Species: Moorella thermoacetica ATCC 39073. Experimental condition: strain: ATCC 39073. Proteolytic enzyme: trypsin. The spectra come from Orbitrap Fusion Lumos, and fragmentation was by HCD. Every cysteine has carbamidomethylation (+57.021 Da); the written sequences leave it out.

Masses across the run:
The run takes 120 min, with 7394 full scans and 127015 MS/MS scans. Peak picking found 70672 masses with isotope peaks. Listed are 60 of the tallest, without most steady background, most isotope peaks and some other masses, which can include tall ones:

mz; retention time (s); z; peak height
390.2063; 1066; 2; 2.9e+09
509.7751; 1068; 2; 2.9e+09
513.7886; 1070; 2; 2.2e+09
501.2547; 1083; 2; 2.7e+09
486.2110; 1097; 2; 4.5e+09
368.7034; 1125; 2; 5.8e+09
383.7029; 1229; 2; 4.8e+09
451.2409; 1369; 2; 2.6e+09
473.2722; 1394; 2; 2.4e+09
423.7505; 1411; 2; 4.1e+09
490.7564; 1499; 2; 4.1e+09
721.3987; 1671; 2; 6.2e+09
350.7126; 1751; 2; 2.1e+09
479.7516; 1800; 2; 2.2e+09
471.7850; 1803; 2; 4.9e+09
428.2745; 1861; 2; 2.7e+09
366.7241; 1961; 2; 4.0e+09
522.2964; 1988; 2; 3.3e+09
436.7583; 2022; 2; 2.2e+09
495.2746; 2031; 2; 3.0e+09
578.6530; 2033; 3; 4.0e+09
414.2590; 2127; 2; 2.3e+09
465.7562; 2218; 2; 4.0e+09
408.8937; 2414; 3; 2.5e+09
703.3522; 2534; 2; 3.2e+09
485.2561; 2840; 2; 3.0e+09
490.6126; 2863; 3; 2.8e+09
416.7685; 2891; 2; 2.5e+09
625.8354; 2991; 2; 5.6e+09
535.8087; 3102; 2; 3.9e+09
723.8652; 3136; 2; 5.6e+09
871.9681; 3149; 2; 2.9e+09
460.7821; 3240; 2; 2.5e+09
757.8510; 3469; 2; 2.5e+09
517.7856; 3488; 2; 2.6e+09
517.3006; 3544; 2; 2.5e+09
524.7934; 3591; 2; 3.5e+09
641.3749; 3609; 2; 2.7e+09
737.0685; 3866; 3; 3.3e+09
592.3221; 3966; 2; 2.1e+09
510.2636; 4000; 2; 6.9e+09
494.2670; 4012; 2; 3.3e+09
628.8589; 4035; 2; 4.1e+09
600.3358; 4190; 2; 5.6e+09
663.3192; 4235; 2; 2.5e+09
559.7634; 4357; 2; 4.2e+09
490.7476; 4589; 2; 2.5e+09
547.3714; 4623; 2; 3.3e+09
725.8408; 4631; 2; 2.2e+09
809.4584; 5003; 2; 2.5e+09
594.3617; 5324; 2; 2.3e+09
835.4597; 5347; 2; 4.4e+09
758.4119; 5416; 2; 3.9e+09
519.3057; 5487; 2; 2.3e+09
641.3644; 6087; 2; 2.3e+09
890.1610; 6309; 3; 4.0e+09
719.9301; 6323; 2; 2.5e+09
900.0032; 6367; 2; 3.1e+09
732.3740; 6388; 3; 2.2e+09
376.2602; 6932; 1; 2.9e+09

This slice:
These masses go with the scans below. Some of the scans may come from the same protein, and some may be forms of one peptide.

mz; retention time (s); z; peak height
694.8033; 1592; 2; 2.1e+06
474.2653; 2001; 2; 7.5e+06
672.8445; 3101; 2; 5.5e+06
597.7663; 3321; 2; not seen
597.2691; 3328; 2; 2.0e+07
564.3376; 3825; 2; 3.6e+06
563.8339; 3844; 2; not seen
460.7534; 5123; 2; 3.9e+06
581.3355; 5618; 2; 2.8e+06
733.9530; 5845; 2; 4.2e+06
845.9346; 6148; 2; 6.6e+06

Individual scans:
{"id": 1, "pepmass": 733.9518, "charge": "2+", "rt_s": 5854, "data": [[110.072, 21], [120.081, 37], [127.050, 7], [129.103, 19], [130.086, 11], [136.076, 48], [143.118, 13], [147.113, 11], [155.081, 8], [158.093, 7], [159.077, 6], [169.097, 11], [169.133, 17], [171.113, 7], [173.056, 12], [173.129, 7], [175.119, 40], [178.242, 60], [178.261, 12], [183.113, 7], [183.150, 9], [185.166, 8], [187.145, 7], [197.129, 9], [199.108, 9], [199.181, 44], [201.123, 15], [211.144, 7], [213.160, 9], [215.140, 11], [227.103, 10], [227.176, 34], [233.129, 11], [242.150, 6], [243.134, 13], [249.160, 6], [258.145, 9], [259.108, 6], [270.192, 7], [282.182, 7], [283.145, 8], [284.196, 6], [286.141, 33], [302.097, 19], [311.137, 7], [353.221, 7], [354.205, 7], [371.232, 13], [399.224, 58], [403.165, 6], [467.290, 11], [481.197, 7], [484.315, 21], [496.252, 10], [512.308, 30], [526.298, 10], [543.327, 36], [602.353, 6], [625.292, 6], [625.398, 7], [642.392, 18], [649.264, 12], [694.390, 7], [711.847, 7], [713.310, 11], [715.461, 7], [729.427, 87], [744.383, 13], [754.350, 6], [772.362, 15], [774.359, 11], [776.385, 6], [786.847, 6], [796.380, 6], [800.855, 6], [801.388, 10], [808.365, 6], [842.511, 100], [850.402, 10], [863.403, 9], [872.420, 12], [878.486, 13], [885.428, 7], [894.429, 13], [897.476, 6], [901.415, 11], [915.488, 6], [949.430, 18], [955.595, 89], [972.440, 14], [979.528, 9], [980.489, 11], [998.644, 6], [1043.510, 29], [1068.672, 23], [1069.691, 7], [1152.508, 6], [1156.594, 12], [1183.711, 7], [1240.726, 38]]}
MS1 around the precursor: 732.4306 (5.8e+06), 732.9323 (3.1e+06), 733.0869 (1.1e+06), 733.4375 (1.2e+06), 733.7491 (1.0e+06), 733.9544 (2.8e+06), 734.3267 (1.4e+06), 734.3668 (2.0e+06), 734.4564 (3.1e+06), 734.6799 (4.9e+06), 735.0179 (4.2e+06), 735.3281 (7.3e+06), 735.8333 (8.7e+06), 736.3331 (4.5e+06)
Interpretation: LLGDIIISVPTAVR
How sure: firm
From: Endoribonuclease YbeY (ybeY, Q2RKW4)
Fragment assignments:
| m/z | ion |
|---|---|
| 175.119 | y1 |
| 543.327 | y5 |
| 642.392 | y6 |
| 729.427 | y7 |
| 842.511 | y8 |
| 955.595 | y9 |
| 1068.672 | y10 |
| 1183.711 | y11 |
| 1240.726 | y12 |
| 227.176 | b2 |
| 284.196 | b3 |
| 399.224 | b4 |
| 512.308 | b5 |
| 625.398 | b6 |
| 158.093 | y1-NH3 |
| 526.298 | y5-NH3 |
| 199.181 | a2 |
| 371.232 | a4 |
| 484.315 | a5 |
| 286.141 | int LGD |

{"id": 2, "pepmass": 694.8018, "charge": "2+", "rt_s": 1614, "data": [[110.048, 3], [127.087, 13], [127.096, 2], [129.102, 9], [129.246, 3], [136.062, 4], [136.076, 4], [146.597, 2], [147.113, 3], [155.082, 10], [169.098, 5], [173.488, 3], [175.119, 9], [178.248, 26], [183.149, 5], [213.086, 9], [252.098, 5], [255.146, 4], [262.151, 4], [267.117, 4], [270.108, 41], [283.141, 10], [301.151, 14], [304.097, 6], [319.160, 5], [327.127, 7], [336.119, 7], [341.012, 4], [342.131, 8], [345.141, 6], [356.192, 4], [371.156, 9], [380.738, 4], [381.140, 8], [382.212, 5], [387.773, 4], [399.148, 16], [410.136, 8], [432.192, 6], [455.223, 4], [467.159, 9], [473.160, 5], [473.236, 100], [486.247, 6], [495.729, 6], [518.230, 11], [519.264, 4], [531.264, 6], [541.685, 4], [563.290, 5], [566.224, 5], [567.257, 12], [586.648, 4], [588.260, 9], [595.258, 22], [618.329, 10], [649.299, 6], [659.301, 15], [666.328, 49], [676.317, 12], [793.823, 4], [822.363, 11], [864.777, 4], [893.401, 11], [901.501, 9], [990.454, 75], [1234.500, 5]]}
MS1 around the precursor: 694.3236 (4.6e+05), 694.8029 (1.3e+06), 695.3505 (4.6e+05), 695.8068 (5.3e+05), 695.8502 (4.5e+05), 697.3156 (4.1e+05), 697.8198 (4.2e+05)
Interpretation: GPDEPAYADPGGDK
How sure: firm
From: Endoribonuclease YbeY (ybeY, Q2RKW4)
Fragment assignments:
| m/z | ion |
|---|---|
| 147.113 | y1 |
| 319.160 | y3 |
| 473.236 | y5 |
| 588.260 | y6 |
| 659.301 | y7 |
| 822.363 | y8 |
| 893.401 | y9 |
| 990.454 | y10 |
| 495.729 | y10²⁺ |
| 155.082 | b2 |
| 270.108 | b3 |
| 399.148 | b4 |
| 129.102 | y1-H2O |
| 301.151 | y3-H2O |
| 455.223 | y5-H2O |
| 252.098 | b3-H2O |
| 381.140 | b4-H2O |
| 127.087 | a2 |
| 371.156 | a4 |
| 169.098 | int PA |
| 213.086 | int PD |
| 327.127 | int DPGG |
| 342.131 | int PDE |
| 136.076 | imm(Y) |

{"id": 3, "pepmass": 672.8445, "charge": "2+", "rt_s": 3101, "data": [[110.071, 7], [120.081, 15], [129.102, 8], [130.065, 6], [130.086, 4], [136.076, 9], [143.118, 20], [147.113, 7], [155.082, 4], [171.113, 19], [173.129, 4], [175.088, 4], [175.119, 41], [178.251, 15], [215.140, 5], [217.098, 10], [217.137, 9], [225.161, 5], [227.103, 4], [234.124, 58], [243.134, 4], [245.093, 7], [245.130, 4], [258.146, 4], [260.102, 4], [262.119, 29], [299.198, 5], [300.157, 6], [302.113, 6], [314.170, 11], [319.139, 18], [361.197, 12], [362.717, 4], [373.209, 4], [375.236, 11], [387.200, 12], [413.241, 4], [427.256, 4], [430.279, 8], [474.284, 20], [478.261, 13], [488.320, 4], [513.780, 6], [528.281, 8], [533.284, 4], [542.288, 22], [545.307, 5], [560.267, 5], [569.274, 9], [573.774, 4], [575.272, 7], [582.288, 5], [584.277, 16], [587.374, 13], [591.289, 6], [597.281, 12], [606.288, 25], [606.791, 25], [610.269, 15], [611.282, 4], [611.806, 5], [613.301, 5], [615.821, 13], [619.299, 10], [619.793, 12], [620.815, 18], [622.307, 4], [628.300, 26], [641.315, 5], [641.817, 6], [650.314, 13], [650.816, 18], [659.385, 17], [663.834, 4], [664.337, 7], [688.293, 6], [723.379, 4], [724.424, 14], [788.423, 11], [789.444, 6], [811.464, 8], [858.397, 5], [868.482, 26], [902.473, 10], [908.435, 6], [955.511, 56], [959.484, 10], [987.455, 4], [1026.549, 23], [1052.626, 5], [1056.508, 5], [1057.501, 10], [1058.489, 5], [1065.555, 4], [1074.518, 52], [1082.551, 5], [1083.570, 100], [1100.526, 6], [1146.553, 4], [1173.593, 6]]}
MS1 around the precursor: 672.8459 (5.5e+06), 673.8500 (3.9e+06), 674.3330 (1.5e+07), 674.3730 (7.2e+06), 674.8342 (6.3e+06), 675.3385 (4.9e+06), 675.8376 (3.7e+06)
Interpretation: NFGASGSHILWR
How sure: firm
From: Binding-protein-dependent transport systems inner membrane component (Moth_1974, Q2RH17)
Fragment assignments:
| m/z | ion |
|---|---|
| 175.119 | y1 |
| 361.197 | y2 |
| 474.284 | y3 |
| 587.374 | y4 |
| 724.424 | y5 |
| 811.464 | y6 |
| 868.482 | y7 |
| 955.511 | y8 |
| 478.261 | y8²⁺ |
| 1026.549 | y9 |
| 513.780 | y9²⁺ |
| 1083.570 | y10 |
| 542.288 | y10²⁺ |
| 615.821 | y11²⁺ |
| 262.119 | b2 |
| 319.139 | b3 |
| 1065.555 | y10-H2O |
| 533.284 | y10-H2O²⁺ |
| 245.093 | b2-NH3 |
| 302.113 | b3-NH3 |
| 234.124 | a2 |
| 663.834 | precursor-H2O²⁺ |
| 664.337 | precursor-NH3²⁺ |
| 110.071 | imm(H) |
| 120.081 | imm(F) |
Further peaks fit a co-eluting peptide: MIIEAVGEDPDR [z=2] - b2 245.130, y3 387.200, y6 688.293, y8 858.397, y10 1100.526

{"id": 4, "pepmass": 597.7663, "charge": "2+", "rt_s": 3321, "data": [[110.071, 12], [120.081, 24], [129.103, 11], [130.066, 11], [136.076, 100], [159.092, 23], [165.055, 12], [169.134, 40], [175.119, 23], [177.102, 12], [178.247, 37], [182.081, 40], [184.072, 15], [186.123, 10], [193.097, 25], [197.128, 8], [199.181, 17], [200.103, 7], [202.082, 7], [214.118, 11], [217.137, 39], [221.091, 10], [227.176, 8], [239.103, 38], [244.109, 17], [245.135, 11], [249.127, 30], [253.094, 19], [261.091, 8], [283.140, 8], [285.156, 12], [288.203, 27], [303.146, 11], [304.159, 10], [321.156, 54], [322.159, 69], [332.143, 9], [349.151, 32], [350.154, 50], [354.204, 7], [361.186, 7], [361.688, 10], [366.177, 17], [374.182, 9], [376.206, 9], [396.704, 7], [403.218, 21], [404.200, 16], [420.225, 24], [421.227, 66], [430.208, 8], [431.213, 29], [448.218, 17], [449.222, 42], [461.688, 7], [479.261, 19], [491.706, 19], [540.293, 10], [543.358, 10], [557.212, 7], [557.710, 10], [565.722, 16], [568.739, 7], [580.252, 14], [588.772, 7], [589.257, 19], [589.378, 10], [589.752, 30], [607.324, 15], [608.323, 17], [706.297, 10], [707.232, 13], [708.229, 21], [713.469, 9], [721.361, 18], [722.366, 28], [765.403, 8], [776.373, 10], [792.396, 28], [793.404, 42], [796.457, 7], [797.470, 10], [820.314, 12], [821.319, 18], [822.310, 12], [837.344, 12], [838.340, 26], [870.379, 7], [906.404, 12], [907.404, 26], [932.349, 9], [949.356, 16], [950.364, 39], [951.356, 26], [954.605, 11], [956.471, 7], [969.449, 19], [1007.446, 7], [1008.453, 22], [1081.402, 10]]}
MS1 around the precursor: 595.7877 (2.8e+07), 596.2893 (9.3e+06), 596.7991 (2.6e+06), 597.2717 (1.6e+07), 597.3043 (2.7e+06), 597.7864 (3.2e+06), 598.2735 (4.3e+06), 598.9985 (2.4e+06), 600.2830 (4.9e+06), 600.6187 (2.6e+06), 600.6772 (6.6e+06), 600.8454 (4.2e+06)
Interpretation: WGIMEEEGSR at M+1
How sure: fair
From: Binding-protein-dependent transport systems inner membrane component (Moth_1974, Q2RH17), if the peptide is right
Fragment assignments:
| m/z | ion |
|---|---|
| 175.119 | y1 |
| 448.218 | y4 |
| 706.297 | y6 |
| 837.344 | y7 |
| 1007.446 | y9 |
| 244.109 | b2 |
| 430.208 | y4-H2O |
| 820.314 | y7-NH3 |
| 159.092 | imm(W) |
| 821.319 | y7-NH3 M+1 |
| 838.340 | y7 M+1 |
| 1008.453 | y9 M+1 |

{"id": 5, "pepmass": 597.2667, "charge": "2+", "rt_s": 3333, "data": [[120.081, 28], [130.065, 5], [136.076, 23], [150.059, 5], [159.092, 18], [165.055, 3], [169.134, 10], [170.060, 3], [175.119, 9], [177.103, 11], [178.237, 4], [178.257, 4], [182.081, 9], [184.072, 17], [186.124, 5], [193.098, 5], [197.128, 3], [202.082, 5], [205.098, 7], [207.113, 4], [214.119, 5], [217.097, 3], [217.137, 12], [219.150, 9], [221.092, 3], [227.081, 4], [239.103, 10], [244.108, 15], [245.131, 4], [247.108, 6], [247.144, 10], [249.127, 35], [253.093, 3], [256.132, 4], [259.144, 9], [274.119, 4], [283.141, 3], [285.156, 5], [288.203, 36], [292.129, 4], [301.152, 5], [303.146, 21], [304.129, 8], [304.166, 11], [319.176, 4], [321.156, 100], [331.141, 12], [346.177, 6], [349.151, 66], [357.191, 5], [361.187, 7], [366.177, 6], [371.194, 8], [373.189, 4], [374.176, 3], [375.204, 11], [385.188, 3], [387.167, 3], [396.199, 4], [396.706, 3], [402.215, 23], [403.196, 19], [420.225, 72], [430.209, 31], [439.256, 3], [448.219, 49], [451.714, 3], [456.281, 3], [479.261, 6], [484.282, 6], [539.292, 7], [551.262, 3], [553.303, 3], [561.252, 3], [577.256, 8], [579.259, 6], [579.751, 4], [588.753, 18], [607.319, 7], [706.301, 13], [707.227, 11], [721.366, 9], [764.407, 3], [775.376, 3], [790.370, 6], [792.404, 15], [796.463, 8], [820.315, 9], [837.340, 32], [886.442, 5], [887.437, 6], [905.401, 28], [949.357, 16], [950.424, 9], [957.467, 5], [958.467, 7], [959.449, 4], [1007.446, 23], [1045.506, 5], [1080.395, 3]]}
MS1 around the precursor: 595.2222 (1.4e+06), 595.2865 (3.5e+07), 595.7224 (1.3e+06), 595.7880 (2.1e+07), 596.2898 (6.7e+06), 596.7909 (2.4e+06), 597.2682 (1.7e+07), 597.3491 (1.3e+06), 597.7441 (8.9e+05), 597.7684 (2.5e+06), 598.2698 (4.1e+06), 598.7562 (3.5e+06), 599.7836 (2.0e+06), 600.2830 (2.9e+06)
Interpretation: WGIMEEEGSR
How sure: firm
From: Binding-protein-dependent transport systems inner membrane component (Moth_1974, Q2RH17)
Fragment assignments:
| m/z | ion |
|---|---|
| 175.119 | y1 |
| 319.176 | y3 |
| 448.219 | y4 |
| 577.256 | y5 |
| 706.301 | y6 |
| 837.340 | y7 |
| 950.424 | y8 |
| 1007.446 | y9 |
| 244.108 | b2 |
| 357.191 | b3 |
| 430.209 | y4-H2O |
| 820.315 | y7-NH3 |
| 588.753 | precursor-NH3²⁺ |
| 374.176 | int IME |
| 159.092 | imm(W) |

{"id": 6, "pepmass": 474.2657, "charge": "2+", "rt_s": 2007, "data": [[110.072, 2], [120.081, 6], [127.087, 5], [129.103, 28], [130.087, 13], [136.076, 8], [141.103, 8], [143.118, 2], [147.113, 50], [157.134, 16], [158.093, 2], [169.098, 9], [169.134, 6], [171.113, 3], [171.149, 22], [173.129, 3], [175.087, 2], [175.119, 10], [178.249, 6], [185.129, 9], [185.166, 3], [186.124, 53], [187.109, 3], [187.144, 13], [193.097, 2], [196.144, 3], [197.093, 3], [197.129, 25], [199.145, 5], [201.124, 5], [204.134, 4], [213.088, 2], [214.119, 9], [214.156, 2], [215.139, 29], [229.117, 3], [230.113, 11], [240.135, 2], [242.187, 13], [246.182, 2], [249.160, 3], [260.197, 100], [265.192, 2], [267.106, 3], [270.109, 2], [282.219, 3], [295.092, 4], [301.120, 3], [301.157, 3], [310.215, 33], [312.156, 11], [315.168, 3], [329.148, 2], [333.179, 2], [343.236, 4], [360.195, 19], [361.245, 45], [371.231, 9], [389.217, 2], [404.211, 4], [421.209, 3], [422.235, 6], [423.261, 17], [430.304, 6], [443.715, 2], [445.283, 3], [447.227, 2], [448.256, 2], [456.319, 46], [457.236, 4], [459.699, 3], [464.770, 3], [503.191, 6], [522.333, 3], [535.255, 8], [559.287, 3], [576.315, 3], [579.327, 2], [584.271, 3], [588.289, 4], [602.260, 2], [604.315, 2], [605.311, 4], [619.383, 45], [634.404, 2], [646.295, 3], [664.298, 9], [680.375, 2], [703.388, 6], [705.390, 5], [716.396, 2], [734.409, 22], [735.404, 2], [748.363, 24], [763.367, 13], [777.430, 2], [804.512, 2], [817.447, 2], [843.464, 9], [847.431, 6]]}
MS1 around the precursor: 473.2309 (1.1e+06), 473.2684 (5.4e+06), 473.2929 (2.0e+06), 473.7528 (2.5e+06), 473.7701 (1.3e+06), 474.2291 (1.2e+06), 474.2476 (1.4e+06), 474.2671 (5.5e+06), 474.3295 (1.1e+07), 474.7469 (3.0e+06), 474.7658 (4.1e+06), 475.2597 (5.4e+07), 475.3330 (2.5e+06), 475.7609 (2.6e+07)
Interpretation: NVDPVYIK
How sure: firm
From: Binding-protein-dependent transport systems inner membrane component (Moth_1974, Q2RH17)
Fragment assignments:
| m/z | ion |
|---|---|
| 147.113 | y1 |
| 260.197 | y2 |
| 423.261 | y3 |
| 522.333 | y4 |
| 619.383 | y5 |
| 734.409 | y6 |
| 214.119 | b2 |
| 329.148 | b3 |
| 129.103 | y1-H2O |
| 130.087 | y1-NH3 |
| 242.187 | y2-H2O |
| 716.396 | y6-H2O |
| 197.093 | b2-NH3 |
| 186.124 | a2 |
| 312.156 | int VDP |
| 360.195 | int PVY |
| 136.076 | imm(Y) |

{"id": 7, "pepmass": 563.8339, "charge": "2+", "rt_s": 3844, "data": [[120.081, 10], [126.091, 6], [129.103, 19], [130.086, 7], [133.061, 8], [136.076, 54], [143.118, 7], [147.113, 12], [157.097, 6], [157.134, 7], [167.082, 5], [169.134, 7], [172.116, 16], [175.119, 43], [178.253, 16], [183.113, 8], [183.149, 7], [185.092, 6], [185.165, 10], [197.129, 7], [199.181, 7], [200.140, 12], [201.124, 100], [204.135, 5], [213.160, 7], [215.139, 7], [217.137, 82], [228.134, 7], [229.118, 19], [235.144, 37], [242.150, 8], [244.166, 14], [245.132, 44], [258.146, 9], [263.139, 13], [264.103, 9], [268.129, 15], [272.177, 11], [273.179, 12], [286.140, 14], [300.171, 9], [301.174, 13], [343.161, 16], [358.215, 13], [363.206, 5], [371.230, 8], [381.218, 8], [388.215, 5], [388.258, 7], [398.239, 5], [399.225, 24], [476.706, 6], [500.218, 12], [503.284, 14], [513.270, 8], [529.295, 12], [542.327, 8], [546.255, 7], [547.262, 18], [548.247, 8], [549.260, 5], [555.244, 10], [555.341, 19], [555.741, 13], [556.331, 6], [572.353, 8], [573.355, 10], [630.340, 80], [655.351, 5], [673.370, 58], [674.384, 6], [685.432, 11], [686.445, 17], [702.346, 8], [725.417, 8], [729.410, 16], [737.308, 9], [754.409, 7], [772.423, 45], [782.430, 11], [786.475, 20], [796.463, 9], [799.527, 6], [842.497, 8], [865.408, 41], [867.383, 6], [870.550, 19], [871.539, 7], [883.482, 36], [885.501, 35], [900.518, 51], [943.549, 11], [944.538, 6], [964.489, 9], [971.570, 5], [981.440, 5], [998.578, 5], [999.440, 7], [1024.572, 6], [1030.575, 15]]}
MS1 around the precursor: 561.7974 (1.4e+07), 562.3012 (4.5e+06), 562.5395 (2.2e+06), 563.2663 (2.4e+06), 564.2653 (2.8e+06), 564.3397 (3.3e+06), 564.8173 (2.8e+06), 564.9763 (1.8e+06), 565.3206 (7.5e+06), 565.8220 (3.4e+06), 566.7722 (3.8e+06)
Interpretation: QEAILAGVGLR
How sure: tentative
From: Endoribonuclease YbeY (ybeY, Q2RKW4), if the peptide is right
Fragment assignments:
| m/z | ion |
|---|---|
| 175.119 | y1 |
| 572.353 | y6 |
| 685.432 | y7 |
| 782.430 | b8 |

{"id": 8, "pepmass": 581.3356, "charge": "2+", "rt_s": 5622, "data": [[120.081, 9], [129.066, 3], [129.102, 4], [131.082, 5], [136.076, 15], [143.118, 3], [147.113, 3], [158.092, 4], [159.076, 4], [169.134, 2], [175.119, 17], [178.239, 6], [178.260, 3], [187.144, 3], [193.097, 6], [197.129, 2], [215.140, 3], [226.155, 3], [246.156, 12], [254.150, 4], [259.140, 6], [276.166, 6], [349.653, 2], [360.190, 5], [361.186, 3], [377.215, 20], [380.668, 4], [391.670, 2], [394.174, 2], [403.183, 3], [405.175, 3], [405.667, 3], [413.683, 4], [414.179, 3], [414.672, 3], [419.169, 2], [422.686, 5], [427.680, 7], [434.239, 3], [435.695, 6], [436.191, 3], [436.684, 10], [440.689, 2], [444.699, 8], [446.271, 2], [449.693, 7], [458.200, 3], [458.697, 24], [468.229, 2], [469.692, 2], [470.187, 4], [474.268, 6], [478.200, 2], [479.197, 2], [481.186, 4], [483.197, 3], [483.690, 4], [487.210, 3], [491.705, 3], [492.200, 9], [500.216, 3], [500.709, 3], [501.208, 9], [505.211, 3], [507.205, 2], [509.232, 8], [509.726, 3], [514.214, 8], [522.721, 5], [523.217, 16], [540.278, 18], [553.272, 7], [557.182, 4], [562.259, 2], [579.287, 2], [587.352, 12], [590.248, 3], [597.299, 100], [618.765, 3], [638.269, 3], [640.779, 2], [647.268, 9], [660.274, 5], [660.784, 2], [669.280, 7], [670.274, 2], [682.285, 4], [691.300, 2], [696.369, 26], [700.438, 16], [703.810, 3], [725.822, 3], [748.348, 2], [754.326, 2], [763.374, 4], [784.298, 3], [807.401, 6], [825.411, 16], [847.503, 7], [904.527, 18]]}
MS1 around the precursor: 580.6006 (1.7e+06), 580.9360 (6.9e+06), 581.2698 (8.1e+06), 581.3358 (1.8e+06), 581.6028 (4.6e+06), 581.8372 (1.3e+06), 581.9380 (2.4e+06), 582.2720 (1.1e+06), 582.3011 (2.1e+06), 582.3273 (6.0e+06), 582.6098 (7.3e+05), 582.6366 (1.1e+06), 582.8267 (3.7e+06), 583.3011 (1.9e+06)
Interpretation: SGLGFLIIDAR
How sure: firm
From: Binding-protein-dependent transport systems inner membrane component (Moth_1974, Q2RH17)
Fragment assignments:
| m/z | ion |
|---|---|
| 175.119 | y1 |
| 246.156 | y2 |
| 361.186 | y3 |
| 474.268 | y4 |
| 587.352 | y5 |
| 700.438 | y6 |
| 847.503 | y7 |
| 904.527 | y8 |
| 158.092 | y1-NH3 |
| 120.081 | imm(F) |

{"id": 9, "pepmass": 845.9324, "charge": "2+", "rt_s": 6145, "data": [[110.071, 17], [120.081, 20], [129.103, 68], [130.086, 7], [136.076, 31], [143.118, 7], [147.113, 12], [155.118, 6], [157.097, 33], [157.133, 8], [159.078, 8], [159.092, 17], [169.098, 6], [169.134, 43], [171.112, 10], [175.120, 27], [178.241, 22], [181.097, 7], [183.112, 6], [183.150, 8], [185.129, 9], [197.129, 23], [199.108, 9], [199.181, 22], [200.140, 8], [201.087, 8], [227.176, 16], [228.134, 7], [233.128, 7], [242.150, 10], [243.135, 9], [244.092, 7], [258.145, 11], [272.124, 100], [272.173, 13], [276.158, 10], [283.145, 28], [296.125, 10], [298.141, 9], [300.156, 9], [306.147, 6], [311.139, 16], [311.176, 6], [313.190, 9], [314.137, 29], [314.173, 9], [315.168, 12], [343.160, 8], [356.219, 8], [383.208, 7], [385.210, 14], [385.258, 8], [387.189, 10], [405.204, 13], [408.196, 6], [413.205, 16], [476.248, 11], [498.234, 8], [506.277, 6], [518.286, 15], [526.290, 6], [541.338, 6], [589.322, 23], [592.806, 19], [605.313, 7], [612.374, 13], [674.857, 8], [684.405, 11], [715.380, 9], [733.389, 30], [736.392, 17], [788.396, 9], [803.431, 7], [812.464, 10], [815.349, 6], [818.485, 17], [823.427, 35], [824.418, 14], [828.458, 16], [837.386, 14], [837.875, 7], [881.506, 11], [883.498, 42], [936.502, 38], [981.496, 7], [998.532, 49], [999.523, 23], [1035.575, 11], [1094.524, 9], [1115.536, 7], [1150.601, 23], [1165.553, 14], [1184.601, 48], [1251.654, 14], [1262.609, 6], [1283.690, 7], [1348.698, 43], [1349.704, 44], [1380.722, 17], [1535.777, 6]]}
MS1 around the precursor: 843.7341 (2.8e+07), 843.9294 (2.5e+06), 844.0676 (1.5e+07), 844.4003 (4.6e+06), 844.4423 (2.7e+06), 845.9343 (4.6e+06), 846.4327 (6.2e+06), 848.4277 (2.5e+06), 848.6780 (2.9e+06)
Interpretation: GVDAPTDVLSFALEEK
How sure: firm
From: Endoribonuclease YbeY (ybeY, Q2RKW4)
Fragment assignments:
| m/z | ion |
|---|---|
| 147.113 | y1 |
| 276.158 | y2 |
| 405.204 | y3 |
| 518.286 | y4 |
| 589.322 | y5 |
| 736.392 | y6 |
| 823.427 | y7 |
| 936.502 | y8 |
| 1035.575 | y9 |
| 1150.601 | y10 |
| 1251.654 | y11 |
| 1348.698 | y12 |
| 674.857 | y12²⁺ |
| 157.097 | b2 |
| 272.124 | b3 |
| 343.160 | b4 |
| 130.086 | y1-NH3 |
| 258.145 | y2-H2O |
| 387.189 | y3-H2O |
| 129.103 | a2 |
| 315.168 | a4 |
| 296.125 | int PTD-H2O |
| 306.147 | int SFA |
| 314.137 | int PTD |
| 314.173 | int ALE |
| 413.205 | int PTDV |
| 526.290 | int PTDVL |
| 120.081 | imm(F) |
| 1349.704 | y12 M+1 |

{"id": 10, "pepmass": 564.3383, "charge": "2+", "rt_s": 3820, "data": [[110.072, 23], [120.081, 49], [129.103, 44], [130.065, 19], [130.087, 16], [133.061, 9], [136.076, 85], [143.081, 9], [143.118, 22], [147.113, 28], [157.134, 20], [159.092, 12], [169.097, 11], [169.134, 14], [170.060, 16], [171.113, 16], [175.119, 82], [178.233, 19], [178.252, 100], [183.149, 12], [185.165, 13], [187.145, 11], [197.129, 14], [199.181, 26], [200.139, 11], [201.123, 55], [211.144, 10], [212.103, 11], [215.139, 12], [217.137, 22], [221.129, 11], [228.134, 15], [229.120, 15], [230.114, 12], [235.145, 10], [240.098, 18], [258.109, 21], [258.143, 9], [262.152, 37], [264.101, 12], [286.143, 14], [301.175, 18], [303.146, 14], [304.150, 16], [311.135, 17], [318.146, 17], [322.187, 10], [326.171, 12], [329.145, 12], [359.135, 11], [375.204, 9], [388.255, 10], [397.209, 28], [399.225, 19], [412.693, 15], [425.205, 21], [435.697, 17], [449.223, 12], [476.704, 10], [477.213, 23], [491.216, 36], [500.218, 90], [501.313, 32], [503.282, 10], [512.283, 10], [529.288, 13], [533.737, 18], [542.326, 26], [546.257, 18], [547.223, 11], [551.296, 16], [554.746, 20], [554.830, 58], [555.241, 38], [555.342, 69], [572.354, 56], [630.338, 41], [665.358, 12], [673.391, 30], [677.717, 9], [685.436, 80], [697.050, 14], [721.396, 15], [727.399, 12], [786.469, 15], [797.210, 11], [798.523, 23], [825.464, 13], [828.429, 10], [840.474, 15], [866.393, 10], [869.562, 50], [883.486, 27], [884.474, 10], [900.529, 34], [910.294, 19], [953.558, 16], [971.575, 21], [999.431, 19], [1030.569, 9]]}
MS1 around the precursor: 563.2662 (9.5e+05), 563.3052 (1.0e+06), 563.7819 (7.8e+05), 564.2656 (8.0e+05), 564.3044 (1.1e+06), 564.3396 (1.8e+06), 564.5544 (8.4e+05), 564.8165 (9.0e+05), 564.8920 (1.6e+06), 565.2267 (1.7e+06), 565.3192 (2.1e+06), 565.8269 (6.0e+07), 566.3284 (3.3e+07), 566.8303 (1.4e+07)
Interpretation: QEAILAGVGLR at M+1
How sure: good
From: Endoribonuclease YbeY (ybeY, Q2RKW4)
Fragment assignments:
| m/z | ion |
|---|---|
| 175.119 | y1 |
| 501.313 | y5 |
| 572.354 | y6 |
| 685.436 | y7 |
| 798.523 | y8 |
| 869.562 | y9 |
| 258.109 | b2 |
| 329.145 | b3 |
| 240.098 | b2-H2O |
| 311.135 | b3-H2O |
| 425.205 | b4-NH3 |
| 665.358 | b7-H2O |
| 230.114 | a2 |
| 554.830 | precursor-H2O²⁺ |
| 228.134 | int AGV |

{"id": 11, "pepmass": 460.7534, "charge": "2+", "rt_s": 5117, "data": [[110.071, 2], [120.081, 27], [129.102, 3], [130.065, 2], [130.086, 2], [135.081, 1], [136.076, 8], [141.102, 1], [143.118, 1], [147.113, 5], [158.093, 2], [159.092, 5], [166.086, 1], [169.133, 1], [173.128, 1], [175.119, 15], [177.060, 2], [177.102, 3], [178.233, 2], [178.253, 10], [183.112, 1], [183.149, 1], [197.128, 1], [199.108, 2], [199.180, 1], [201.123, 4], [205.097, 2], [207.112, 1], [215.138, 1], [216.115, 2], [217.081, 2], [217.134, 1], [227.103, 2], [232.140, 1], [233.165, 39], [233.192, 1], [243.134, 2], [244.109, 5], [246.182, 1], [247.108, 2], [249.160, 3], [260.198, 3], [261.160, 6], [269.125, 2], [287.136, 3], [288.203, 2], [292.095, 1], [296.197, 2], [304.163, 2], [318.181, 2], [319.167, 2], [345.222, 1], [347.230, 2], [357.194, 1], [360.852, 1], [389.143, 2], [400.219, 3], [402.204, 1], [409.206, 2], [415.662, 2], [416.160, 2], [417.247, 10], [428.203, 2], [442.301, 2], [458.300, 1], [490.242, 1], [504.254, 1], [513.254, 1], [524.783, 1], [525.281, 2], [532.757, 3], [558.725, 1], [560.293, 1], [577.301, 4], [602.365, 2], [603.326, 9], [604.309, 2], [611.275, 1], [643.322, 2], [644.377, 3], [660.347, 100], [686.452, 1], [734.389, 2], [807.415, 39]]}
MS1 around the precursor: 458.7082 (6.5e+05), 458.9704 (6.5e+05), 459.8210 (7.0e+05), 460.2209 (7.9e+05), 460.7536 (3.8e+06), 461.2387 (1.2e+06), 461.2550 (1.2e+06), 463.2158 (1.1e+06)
Interpretation: LFGWLER
How sure: firm
From: Binding-protein-dependent transport systems inner membrane component (Moth_1974, Q2RH17)
Fragment assignments:
| m/z | ion |
|---|---|
| 175.119 | y1 |
| 304.163 | y2 |
| 417.247 | y3 |
| 603.326 | y4 |
| 660.347 | y5 |
| 807.415 | y6 |
| 261.160 | b2 |
| 318.181 | b3 |
| 158.093 | y1-NH3 |
| 287.136 | y2-NH3 |
| 400.219 | y3-NH3 |
| 643.322 | y5-NH3 |
| 233.165 | a2 |
| 177.102 | int FG-CO |
| 205.097 | int FG |
| 215.138 | int LE-CO |
| 216.115 | int GW-CO |
| 243.134 | int LE |
| 244.109 | int GW |
| 357.194 | int GWL |
| 120.081 | imm(F) |
| 159.092 | imm(W) |

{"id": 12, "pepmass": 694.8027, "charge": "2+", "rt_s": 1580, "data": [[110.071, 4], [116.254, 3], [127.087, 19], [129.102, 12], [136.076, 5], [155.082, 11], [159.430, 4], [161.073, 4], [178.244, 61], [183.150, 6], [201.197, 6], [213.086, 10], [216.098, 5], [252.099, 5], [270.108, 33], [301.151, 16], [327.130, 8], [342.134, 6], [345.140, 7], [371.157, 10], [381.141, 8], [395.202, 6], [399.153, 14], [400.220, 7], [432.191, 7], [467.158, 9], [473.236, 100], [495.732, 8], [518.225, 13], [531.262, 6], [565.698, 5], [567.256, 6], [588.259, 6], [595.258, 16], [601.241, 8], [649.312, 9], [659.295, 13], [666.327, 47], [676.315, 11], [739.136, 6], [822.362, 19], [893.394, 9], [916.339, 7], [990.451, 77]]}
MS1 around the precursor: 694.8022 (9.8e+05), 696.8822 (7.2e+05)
Same precursor as scan 2. Recurring here: scan 2's b4, y5, y6, y7, y8, y9, y10 and y10²⁺.
Interpretation: GPDEPAYADPGGDK
How sure: firm
From: Endoribonuclease YbeY (ybeY, Q2RKW4)
Fragment assignments:
| m/z | ion |
|---|---|
| 473.236 | y5 |
| 588.259 | y6 |
| 659.295 | y7 |
| 822.362 | y8 |
| 893.394 | y9 |
| 990.451 | y10 |
| 495.732 | y10²⁺ |
| 155.082 | b2 |
| 270.108 | b3 |
| 399.153 | b4 |
| 129.102 | y1-H2O |
| 301.151 | y3-H2O |
| 252.099 | b3-H2O |
| 381.141 | b4-H2O |
| 127.087 | a2 |
| 371.157 | a4 |
| 213.086 | int PD |
| 327.130 | int DPGG |
| 518.225 | int PAYAD |
| 136.076 | imm(Y) |

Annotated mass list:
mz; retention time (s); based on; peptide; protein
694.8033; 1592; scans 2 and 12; GPDEPAYADPGGDK; ybeY
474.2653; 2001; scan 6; NVDPVYIK; Binding-protein-dependent transport systems inner membrane component (Q2RH17)
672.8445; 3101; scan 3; NFGASGSHILWR; Binding-protein-dependent transport systems inner membrane component (Q2RH17)
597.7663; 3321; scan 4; WGIMEEEGSR at M+1 (uncertain); Binding-protein-dependent transport systems inner membrane component (Q2RH17), if the peptide is right
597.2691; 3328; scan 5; WGIMEEEGSR; Binding-protein-dependent transport systems inner membrane component (Q2RH17)
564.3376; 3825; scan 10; QEAILAGVGLR at M+1; ybeY
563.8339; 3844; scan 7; QEAILAGVGLR (uncertain); ybeY, if the peptide is right
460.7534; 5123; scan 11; LFGWLER; Binding-protein-dependent transport systems inner membrane component (Q2RH17)
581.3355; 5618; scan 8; SGLGFLIIDAR; Binding-protein-dependent transport systems inner membrane component (Q2RH17)
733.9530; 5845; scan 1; LLGDIIISVPTAVR; ybeY
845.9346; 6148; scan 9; GVDAPTDVLSFALEEK; ybeY

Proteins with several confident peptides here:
- Scans 1, 2, 9, 10 and 12: 4 peptides of Endoribonuclease YbeY (ybeY, Q2RKW4). These scans cover residues 60-103 and 145-155 of its 156 residues. Scan 7 may belong here too.
- Scans 3, 5, 6, 8 and 11: 5 peptides of Binding-protein-dependent transport systems inner membrane component (Moth_1974, Q2RH17). These scans cover residues 145-152, 156-167, 202-212, 237-243 and 249-258 of its 261 residues. Scan 4 may belong here too.